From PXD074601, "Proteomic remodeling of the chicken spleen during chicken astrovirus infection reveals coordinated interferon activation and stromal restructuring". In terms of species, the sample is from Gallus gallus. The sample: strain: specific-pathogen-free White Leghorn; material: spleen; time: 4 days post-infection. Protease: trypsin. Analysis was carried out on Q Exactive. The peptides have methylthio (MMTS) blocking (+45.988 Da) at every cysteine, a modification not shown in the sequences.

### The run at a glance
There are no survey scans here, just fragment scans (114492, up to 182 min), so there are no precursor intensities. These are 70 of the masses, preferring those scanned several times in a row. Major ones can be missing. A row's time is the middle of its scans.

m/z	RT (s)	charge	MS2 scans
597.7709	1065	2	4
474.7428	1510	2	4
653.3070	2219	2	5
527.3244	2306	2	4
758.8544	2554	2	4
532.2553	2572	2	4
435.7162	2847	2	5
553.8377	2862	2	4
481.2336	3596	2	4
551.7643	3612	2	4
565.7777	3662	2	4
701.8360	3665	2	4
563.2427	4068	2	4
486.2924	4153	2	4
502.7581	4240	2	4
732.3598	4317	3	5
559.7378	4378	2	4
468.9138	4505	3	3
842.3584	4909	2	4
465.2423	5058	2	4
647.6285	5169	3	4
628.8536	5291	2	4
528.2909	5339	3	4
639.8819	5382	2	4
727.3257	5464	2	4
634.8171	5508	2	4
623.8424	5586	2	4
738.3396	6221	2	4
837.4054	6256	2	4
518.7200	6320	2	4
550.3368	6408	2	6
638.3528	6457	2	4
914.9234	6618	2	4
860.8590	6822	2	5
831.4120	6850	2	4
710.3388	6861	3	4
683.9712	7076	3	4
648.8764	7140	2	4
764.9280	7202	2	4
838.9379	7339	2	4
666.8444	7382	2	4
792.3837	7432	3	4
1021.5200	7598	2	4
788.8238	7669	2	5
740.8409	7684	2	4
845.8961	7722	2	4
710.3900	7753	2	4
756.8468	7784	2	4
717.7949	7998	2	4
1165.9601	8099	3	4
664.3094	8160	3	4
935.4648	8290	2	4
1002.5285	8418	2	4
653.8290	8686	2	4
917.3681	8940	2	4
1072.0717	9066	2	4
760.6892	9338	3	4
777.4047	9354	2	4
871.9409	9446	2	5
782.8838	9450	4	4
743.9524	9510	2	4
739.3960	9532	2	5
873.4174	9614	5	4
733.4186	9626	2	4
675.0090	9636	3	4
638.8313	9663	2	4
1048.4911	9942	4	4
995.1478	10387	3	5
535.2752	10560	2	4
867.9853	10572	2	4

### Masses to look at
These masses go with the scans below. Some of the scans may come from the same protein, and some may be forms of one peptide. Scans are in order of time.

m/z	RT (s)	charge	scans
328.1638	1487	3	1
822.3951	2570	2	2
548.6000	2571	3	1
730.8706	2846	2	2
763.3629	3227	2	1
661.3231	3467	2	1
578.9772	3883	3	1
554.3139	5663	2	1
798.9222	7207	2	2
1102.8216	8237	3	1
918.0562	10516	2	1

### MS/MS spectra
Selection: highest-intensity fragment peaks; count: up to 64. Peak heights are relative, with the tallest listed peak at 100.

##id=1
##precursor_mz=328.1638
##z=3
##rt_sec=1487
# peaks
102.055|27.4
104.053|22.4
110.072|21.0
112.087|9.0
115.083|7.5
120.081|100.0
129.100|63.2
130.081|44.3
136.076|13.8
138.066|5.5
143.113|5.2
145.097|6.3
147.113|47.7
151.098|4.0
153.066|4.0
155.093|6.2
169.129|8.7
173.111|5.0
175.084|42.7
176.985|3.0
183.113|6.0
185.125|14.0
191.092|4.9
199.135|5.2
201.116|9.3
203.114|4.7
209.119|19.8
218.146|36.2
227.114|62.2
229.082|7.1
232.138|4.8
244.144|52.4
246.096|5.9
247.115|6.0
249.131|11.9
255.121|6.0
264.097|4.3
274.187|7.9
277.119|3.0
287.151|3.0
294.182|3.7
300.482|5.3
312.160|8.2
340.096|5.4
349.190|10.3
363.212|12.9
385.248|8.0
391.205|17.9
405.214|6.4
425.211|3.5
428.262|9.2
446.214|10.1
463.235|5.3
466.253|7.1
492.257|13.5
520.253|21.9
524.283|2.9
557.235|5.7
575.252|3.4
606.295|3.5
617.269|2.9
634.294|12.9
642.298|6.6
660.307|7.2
Shortlist:
1. SRFENMAK, very strong, 99%
Protein: Hematopoietic lineage cell-specific protein (RCJMB04_1b22, Q5ZMV0)
Peak identities: 102.055 [Imm-E]; 104.053 [Imm-M]; 112.087 [Imm-R-17]; 120.081 [Imm-F]; 147.113 [y1]; 218.146 [y2]; 227.114 [b2-17]; 244.144 [b2]; 277.119 [internal-FE]; 349.190 [y3]; 363.212 [a3]; 391.205 [b3]; 446.214 [y4-17]; 463.235 [y4]; 492.257 [a4]; 520.253 [b4]; 575.252 [y5-17]; 606.295 [a5]; 617.269 [b5-17]; 634.294 [b5]

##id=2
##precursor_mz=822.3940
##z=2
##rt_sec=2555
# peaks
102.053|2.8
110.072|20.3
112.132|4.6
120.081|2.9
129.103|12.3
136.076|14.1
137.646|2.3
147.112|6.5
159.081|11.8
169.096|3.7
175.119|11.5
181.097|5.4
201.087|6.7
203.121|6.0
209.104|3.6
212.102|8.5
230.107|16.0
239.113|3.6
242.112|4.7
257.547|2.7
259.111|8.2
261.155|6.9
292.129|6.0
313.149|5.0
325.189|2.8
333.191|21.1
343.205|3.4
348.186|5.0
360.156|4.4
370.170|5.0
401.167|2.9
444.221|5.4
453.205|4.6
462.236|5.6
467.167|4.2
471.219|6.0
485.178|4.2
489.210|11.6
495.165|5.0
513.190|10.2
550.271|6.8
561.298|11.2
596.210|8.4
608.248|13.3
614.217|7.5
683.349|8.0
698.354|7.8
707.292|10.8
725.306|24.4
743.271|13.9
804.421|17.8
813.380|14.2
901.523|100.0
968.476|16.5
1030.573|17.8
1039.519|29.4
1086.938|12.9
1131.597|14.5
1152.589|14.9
Shortlist:
1. EMDHTEPPPAPVPAR, strong, 90%
Protein: Hematopoietic lineage cell-specific protein (RCJMB04_1b22, Q5ZMV0)
Peak identities: 110.072 [Imm-H]; 175.119 [y1]; 343.205 [y3]; 485.178 [internal-MDHT]; 495.165 [b4-18]; 596.210 [b5-18]; 614.217 [b5]; 683.349 [y13-18(2+)]; 743.271 [b6]; 813.380 [precursor-18(2+)]; 901.523 [y9]; 1030.573 [y10]; 1131.597 [y11]

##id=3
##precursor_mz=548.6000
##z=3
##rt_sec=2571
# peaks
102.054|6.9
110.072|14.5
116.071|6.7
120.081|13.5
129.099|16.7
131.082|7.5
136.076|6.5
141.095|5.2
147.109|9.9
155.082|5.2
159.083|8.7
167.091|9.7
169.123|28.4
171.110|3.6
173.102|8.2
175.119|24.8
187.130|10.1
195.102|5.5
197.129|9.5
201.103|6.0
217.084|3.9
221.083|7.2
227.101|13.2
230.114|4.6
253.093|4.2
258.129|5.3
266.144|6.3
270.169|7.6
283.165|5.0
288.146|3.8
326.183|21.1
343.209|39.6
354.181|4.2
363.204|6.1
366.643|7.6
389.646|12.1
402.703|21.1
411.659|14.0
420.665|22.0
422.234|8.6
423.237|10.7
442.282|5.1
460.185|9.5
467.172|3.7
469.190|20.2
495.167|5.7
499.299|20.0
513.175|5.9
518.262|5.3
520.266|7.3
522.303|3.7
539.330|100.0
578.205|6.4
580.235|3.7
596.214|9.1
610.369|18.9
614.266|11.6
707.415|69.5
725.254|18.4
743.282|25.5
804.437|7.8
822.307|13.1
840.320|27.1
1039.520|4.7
Shortlist:
1. EMDHTEPPPAPVPAR, very strong, 99%
Protein: Hematopoietic lineage cell-specific protein (RCJMB04_1b22, Q5ZMV0)
Peak identities: 102.054 [a1]; 110.072 [Imm-H]; 175.119 [y1]; 197.129 [internal-PV]; 227.101 [internal-EP]; 253.093 [internal-DH]; 270.169 [y5(2+)]; 326.183 [y3-17]; 343.209 [y3]; 363.204 [internal-PPPA]; 411.659 [b7-18(2+)]; 420.665 [b7(2+)]; 442.282 [y4]; 460.185 [b8-18(2+)]; 469.190 [b8(2+)]; 495.167 [b4-18]; 513.175 [b4]; 522.303 [y5-17]; 539.330 [y5]; 596.214 [b5-18]; 610.369 [y6]; 707.415 [y7]; 725.254 [b6-18]; 822.307 [b7-18]; 840.320 [b7]

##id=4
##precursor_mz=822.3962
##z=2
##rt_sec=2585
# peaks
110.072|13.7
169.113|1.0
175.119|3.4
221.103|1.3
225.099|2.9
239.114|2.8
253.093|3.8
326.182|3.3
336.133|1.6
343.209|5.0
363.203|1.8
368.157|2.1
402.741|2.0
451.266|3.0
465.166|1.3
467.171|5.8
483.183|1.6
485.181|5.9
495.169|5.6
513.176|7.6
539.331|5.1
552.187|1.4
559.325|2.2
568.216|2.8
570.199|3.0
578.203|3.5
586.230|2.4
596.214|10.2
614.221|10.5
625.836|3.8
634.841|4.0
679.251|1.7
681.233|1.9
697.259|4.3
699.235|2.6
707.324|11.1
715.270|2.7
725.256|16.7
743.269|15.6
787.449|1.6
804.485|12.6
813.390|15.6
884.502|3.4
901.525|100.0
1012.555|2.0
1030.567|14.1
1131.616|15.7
Same neutral mass as scan 3, at another charge and at about the same time. The peaks in common include scan 3's b4, y1, y3 and y5.
Shortlist:
1. EMDHTEPPPAPVPAR, very strong, 99%
Protein: Hematopoietic lineage cell-specific protein (RCJMB04_1b22, Q5ZMV0)
Peak identities: 110.072 [Imm-H]; 175.119 [y1]; 221.103 [internal-HT-18]; 225.099 [internal-DH-28]; 239.114 [internal-HT]; 253.093 [internal-DH]; 326.182 [y3-17]; 343.209 [y3]; 363.203 [internal-PPPA]; 368.157 [internal-HTE]; 402.741 [y8(2+)]; 451.266 [y9(2+)]; 483.183 [internal-DHTE]; 485.181 [a4]; 495.169 [b4-18]; 513.176 [b4]; 539.331 [y5]; 559.325 [internal-PPPAPV]; 586.230 [a5]; 596.214 [b5-18]; 614.221 [b5]; 625.836 [y12-18(2+)]; 634.841 [y12(2+)]; 715.270 [a6]; 725.256 [b6-18]; 743.269 [b6]; 787.449 [y8-17]; 813.390 [precursor-18(2+)]; 884.502 [y9-17]; 901.525 [y9]; 1012.555 [y10-18]; 1030.567 [y10]; 1131.616 [y11]

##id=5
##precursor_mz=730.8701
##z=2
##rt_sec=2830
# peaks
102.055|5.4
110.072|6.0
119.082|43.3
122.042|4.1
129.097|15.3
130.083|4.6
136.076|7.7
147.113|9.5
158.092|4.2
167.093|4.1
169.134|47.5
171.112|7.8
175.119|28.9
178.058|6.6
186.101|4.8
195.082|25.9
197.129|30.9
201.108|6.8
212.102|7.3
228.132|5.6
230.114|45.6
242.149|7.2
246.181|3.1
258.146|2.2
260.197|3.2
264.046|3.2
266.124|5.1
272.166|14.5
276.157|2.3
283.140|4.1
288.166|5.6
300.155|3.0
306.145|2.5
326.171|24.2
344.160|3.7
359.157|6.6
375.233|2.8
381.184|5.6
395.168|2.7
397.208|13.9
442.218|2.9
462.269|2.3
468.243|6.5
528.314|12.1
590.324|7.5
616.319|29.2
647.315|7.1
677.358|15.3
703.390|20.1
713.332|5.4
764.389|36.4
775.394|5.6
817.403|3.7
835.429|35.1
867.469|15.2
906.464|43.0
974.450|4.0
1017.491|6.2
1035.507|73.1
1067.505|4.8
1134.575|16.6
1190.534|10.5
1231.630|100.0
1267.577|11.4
Shortlist:
1. TQPVEAASSGASSLR, very strong, 99%
Protein: Hematopoietic lineage cell-specific protein (RCJMB04_1b22, Q5ZMV0)
Peak identities: 102.055 [Imm-E]; 158.092 [y1-17]; 169.134 [internal-PV-28]; 175.119 [y1]; 197.129 [internal-PV]; 212.102 [b2-18]; 230.114 [b2]; 300.155 [internal-VEA]; 326.171 [internal-PVE]; 359.157 [internal-EAAS]; 375.233 [y3]; 397.208 [internal-PVEA]; 462.269 [y4]; 468.243 [internal-PVEAA]; 590.324 [y6]; 616.319 [y13(2+)]; 677.358 [y7]; 764.389 [y8]; 835.429 [y9]; 906.464 [y10]; 1017.491 [y11-18]; 1035.507 [y11]; 1134.575 [y12]; 1231.630 [y13]

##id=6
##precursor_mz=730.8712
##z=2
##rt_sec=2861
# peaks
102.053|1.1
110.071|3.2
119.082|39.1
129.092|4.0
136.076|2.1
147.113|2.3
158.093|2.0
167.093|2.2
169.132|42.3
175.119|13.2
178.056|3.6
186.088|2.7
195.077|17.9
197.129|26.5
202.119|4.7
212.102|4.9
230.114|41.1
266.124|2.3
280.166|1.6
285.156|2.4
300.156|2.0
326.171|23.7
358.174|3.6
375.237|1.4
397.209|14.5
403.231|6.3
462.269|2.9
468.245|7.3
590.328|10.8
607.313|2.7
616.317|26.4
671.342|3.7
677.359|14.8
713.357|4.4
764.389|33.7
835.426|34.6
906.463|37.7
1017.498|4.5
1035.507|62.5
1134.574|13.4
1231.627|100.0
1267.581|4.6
The same precursor as scan 5. Recurring here: that scan's y7, y8, y9, y10, y11, y12, y13 and y13(2+).
Shortlist:
1. TQPVEAASSGASSLR, very strong, 99%
Protein: Hematopoietic lineage cell-specific protein (RCJMB04_1b22, Q5ZMV0)
Peak identities: 158.093 [y1-17]; 169.132 [internal-PV-28]; 175.119 [y1]; 197.129 [internal-PV]; 202.119 [a2]; 212.102 [b2-18]; 230.114 [b2]; 300.156 [internal-VEA]; 326.171 [internal-PVE]; 375.237 [y3]; 397.209 [internal-PVEA]; 462.269 [y4]; 468.245 [internal-PVEAA]; 590.328 [y6]; 607.313 [y13-18(2+)]; 616.317 [y13(2+)]; 671.342 [y14-18(2+)]; 677.359 [y7]; 764.389 [y8]; 835.426 [y9]; 906.463 [y10]; 1017.498 [y11-18]; 1035.507 [y11]; 1134.574 [y12]; 1231.627 [y13]

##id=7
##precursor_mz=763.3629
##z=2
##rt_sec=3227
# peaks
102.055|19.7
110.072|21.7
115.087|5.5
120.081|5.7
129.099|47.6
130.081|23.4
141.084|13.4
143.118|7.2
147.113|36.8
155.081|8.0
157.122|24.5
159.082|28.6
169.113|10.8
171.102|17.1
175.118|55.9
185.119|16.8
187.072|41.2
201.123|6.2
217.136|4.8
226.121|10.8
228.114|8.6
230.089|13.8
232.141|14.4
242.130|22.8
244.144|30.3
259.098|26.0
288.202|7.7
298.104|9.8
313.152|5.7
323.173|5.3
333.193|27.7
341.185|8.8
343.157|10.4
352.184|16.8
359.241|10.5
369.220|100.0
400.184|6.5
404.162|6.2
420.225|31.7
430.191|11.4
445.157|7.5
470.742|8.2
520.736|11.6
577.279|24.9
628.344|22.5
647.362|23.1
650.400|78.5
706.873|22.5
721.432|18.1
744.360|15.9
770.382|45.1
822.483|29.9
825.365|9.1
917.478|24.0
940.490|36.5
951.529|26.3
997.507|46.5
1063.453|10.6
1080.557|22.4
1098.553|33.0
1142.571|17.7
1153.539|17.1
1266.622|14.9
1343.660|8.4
Shortlist:
1. GEEEEETAPALPPR as its M+1 isotope, very strong, 99%
Protein: Hematopoietic lineage cell-specific protein (RCJMB04_1b22, Q5ZMV0)
Peak identities: 102.055 [Imm-E]; 175.118 [y1]; 187.072 [b2]; 298.104 [b3-18]; 341.185 [internal-TAPA]; 369.220 [y3]; 445.157 [b4]; 650.400 [y6]; 721.432 [y7]; 822.483 [y8]; 951.529 [y9]; 1080.557 [y10]

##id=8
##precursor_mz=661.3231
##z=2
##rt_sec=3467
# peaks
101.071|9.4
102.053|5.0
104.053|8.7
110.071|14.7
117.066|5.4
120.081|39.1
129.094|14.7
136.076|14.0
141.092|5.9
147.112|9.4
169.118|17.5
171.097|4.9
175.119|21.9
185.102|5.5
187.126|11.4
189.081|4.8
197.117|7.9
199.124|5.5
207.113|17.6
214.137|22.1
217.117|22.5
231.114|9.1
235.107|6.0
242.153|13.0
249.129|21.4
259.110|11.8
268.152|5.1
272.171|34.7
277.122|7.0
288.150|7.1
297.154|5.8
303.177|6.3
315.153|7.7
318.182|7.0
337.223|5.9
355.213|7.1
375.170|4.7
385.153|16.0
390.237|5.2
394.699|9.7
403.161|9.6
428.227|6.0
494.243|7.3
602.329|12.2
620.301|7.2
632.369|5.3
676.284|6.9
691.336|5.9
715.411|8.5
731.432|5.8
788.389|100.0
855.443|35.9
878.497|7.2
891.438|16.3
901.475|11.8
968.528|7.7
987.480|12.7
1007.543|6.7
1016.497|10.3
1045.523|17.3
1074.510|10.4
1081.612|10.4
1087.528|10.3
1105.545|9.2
Shortlist:
1. EFGSLPATSEQR, very strong, 99%
Protein: Syntaxin-7 (STX7, Q5ZMP2)
Peak identities: 101.071 [Imm-Q]; 102.053 [a1]; 120.081 [Imm-F]; 175.119 [y1]; 259.110 [b2-18]; 277.122 [b2]; 303.177 [y2]; 394.699 [y7(2+)]; 403.161 [b4-18]; 620.301 [y5]; 691.336 [y6]; 788.389 [y7]; 901.475 [y8]; 1045.523 [y10]

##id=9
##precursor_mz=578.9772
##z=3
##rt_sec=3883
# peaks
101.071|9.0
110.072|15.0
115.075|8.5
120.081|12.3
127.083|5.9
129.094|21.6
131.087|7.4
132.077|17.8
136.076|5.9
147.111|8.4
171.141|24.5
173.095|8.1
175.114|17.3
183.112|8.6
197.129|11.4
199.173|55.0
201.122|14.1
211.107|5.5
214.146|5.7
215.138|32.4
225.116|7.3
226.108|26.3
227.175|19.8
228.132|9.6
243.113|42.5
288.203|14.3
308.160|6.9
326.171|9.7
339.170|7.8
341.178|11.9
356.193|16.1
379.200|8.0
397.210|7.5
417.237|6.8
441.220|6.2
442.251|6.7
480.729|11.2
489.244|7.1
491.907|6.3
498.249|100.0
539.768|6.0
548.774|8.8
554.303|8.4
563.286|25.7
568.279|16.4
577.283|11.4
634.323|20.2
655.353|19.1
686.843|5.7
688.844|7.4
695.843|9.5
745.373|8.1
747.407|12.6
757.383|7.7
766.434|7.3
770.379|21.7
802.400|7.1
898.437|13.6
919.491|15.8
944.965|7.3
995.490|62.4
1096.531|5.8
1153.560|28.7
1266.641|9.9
Shortlist:
1. ILNQLGTPQDTHELR, very strong, 99%
Protein: Syntaxin-7 (STX7, Q5ZMP2)
Peak identities: 101.071 [Imm-Q]; 110.072 [Imm-H]; 227.175 [b2]; 288.203 [y2]; 356.193 [internal-LNQ]; 489.244 [y8-18(2+)]; 498.249 [y8(2+)]; 539.768 [y9-18(2+)]; 548.774 [y9(2+)]; 554.303 [y4]; 568.279 [y10-18(2+)]; 577.283 [y10(2+)]; 655.353 [y5]; 688.844 [y12-18(2+)]; 770.379 [y6]; 898.437 [y7]; 995.490 [y8]; 1096.531 [y9]; 1153.560 [y10]; 1266.641 [y11]

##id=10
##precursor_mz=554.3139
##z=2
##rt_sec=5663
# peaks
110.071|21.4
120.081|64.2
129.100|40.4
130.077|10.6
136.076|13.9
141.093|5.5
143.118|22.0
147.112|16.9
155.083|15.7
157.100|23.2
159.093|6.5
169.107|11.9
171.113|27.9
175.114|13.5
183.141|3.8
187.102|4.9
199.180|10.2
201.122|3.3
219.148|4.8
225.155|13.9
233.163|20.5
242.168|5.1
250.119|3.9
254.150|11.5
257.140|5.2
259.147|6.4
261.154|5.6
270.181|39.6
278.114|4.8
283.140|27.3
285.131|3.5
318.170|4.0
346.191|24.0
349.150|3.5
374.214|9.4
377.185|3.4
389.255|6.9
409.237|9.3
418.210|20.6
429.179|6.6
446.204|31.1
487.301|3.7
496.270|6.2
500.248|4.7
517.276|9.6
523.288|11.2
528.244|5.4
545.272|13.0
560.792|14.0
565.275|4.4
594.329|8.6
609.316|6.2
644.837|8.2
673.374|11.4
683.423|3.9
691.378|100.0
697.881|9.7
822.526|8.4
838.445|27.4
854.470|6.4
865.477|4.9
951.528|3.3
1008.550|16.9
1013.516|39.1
Shortlist:
1. VGLFPANYVK, very strong, 99%
Protein: Hematopoietic lineage cell-specific protein (RCJMB04_1b22, Q5ZMV0)
Peak identities: 120.081 [Imm-F]; 129.100 [a2]; 136.076 [Imm-Y]; 143.118 [internal-GL-28]; 147.112 [y1]; 157.100 [b2]; 171.113 [internal-GL]; 250.119 [internal-NY-28]; 270.181 [b3]; 278.114 [internal-NY]; 283.140 [internal-PAN]; 346.191 [y6(2+)]; 349.150 [internal-ANY]; 446.204 [internal-PANY]; 496.270 [y9-17(2+)]; 523.288 [y4]; 545.272 [internal-PANYV]; 594.329 [y5]; 691.378 [y6]; 838.445 [y7]; 951.528 [y8]; 1008.550 [y9]

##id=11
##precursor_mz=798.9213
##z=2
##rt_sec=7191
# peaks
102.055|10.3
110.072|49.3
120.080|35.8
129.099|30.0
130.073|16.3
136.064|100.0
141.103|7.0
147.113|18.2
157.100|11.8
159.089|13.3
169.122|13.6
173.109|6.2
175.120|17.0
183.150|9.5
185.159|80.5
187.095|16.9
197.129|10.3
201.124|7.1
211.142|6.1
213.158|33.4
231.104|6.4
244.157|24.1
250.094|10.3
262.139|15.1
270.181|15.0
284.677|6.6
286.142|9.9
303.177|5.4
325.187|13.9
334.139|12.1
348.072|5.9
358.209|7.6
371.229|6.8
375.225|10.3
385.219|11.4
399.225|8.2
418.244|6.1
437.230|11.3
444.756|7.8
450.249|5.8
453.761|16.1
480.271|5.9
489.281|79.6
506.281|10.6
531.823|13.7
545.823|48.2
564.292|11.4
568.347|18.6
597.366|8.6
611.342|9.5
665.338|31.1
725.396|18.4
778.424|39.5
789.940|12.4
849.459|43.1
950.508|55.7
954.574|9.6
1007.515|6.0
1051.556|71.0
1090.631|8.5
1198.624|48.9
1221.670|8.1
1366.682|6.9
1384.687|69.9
Shortlist:
1. LVGEFTTALTNFQR, very strong, 99%
Protein: Syntaxin-7 (STX7, Q5ZMP2)
Peak identities: 102.055 [Imm-E]; 120.080 [Imm-F]; 175.120 [y1]; 213.158 [b2]; 270.181 [b3]; 286.142 [internal-VGE]; 303.177 [y2]; 334.139 [internal-GEF]; 371.229 [a4]; 399.225 [b4]; 450.249 [y3]; 564.292 [y4]; 665.338 [y5]; 778.424 [y6]; 849.459 [y7]; 950.508 [y8]; 1051.556 [y9]; 1198.624 [y10]; 1366.682 [y12-18]; 1384.687 [y12]

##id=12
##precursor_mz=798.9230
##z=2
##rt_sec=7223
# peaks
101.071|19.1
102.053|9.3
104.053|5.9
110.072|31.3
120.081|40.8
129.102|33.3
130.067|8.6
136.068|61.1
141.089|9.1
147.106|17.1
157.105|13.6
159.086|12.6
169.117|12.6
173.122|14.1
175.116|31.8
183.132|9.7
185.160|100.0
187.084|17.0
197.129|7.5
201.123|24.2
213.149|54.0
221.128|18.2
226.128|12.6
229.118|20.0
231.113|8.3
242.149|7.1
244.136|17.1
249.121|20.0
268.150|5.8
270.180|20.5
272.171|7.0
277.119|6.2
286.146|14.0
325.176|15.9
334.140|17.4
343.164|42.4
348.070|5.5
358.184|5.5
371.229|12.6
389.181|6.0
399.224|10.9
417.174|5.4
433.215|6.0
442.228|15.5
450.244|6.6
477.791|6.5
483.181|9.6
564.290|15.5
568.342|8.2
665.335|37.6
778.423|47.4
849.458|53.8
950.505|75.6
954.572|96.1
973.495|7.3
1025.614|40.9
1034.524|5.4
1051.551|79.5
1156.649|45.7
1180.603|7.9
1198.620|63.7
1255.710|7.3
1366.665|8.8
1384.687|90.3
Same precursor as scan 11. Shared peaks include scan 11's y4, y5, y6, y7, y8, y9, y10 and y12.
Shortlist:
1. LVGEFTTALTNFQR, very strong, 99%
Protein: Syntaxin-7 (STX7, Q5ZMP2)
Peak identities: 101.071 [Imm-Q]; 120.081 [Imm-F]; 175.116 [y1]; 270.180 [b3]; 334.140 [internal-GEF]; 371.229 [a4]; 399.224 [b4]; 433.215 [y3-17]; 450.244 [y3]; 564.290 [y4]; 665.335 [y5]; 778.423 [y6]; 849.458 [y7]; 950.505 [y8]; 1034.524 [y9-17]; 1051.551 [y9]; 1180.603 [y10-18]; 1198.620 [y10]; 1366.665 [y12-18]; 1384.687 [y12]

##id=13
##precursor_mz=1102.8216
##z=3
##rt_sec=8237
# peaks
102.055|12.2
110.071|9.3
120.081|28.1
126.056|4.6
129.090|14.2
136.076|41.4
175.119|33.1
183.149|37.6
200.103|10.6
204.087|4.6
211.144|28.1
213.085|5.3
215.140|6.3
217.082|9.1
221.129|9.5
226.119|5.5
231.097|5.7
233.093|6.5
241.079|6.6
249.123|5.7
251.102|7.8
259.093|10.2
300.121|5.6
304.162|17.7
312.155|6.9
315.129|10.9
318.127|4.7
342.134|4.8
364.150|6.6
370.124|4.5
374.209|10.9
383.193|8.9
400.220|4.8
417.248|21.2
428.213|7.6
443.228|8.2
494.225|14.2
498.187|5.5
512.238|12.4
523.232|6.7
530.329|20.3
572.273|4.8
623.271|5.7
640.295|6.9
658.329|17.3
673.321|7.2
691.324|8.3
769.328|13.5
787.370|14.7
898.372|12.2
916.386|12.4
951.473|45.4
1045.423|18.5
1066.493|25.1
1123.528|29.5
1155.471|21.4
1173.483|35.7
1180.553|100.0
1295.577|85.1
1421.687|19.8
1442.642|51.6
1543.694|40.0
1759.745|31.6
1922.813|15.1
Shortlist:
1. QADLTEEEEQPIYSETFDGGDYEELLER as its M+1 isotope, very strong, 99%
Protein: Hematopoietic lineage cell-specific protein (RCJMB04_1b22, Q5ZMV0)
Peak identities: 102.055 [Imm-E]; 120.081 [Imm-F]; 136.076 [Imm-Y]; 175.119 [y1]; 183.149 [internal-PI-28]; 200.103 [b2]; 211.144 [internal-PI]; 213.085 [internal-TE-18]; 215.140 [internal-LT]; 217.082 [internal-SE]; 221.129 [internal-TF-28]; 226.119 [internal-QP]; 231.097 [internal-TE]; 233.093 [internal-YS-18]; 249.123 [internal-TF]; 251.102 [internal-YS]; 259.093 [internal-EE]; 300.121 [internal-SET-18]; 304.162 [y2]; 315.129 [b3]; 318.127 [internal-SET]; 364.150 [internal-TFD]; 374.209 [internal-PIY]; 400.220 [y3-17]; 417.248 [y3]; 428.213 [b4]; 512.238 [b5-17]; 530.329 [y4]; 640.295 [b6-18]; 691.324 [internal-PIYSET]; 769.328 [b7-18]; 898.372 [b8-18]; 916.386 [b8]; 951.473 [y7]; 1045.423 [b9]; 1066.493 [y8]; 1123.528 [y9]; 1155.471 [b10-18]; 1173.483 [b10]; 1180.553 [y10]; 1295.577 [y11]; 1442.642 [y12]; 1543.694 [y13]; 1759.745 [y15]; 1922.813 [y16]

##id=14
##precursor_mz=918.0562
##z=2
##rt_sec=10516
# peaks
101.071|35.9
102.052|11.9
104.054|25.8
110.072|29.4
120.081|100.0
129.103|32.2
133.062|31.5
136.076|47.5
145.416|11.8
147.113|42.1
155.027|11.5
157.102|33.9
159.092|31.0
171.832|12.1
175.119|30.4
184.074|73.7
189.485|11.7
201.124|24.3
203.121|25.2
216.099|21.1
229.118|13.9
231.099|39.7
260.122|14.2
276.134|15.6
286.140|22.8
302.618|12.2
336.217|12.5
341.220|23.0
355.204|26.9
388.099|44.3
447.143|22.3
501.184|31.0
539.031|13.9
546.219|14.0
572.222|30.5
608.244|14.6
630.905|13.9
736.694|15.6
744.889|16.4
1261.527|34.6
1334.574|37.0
Shortlist: no peptide assigned

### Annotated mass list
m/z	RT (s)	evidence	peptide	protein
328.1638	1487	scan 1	SRFENMAK	Hematopoietic lineage cell-specific protein (Q5ZMV0)
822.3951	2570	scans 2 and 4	EMDHTEPPPAPVPAR	Hematopoietic lineage cell-specific protein (Q5ZMV0)
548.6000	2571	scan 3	EMDHTEPPPAPVPAR	Hematopoietic lineage cell-specific protein (Q5ZMV0)
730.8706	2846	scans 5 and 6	TQPVEAASSGASSLR	Hematopoietic lineage cell-specific protein (Q5ZMV0)
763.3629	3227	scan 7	GEEEEETAPALPPR as its M+1 isotope	Hematopoietic lineage cell-specific protein (Q5ZMV0)
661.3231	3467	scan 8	EFGSLPATSEQR	STX7
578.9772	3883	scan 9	ILNQLGTPQDTHELR	STX7
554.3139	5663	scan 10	VGLFPANYVK	Hematopoietic lineage cell-specific protein (Q5ZMV0)
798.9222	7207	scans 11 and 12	LVGEFTTALTNFQR	STX7
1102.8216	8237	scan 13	QADLTEEEEQPIYSETFDGGDYEELLER as its M+1 isotope	Hematopoietic lineage cell-specific protein (Q5ZMV0)
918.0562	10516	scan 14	no label	-

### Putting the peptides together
- Scans 1, 2, 3, 4, 5, 6, 7, 10 and 13: 6 peptides of Hematopoietic lineage cell-specific protein (RCJMB04_1b22, Q5ZMV0). These scans cover residues 262-284, 319-333, 352-393 and 503-512 of its 515 residues.
- Scans 8, 9, 11 and 12: 3 peptides of Syntaxin-7 (STX7, Q5ZMP2). These scans cover residues 34-48, 71-82 and 91-104 of its 258 residues.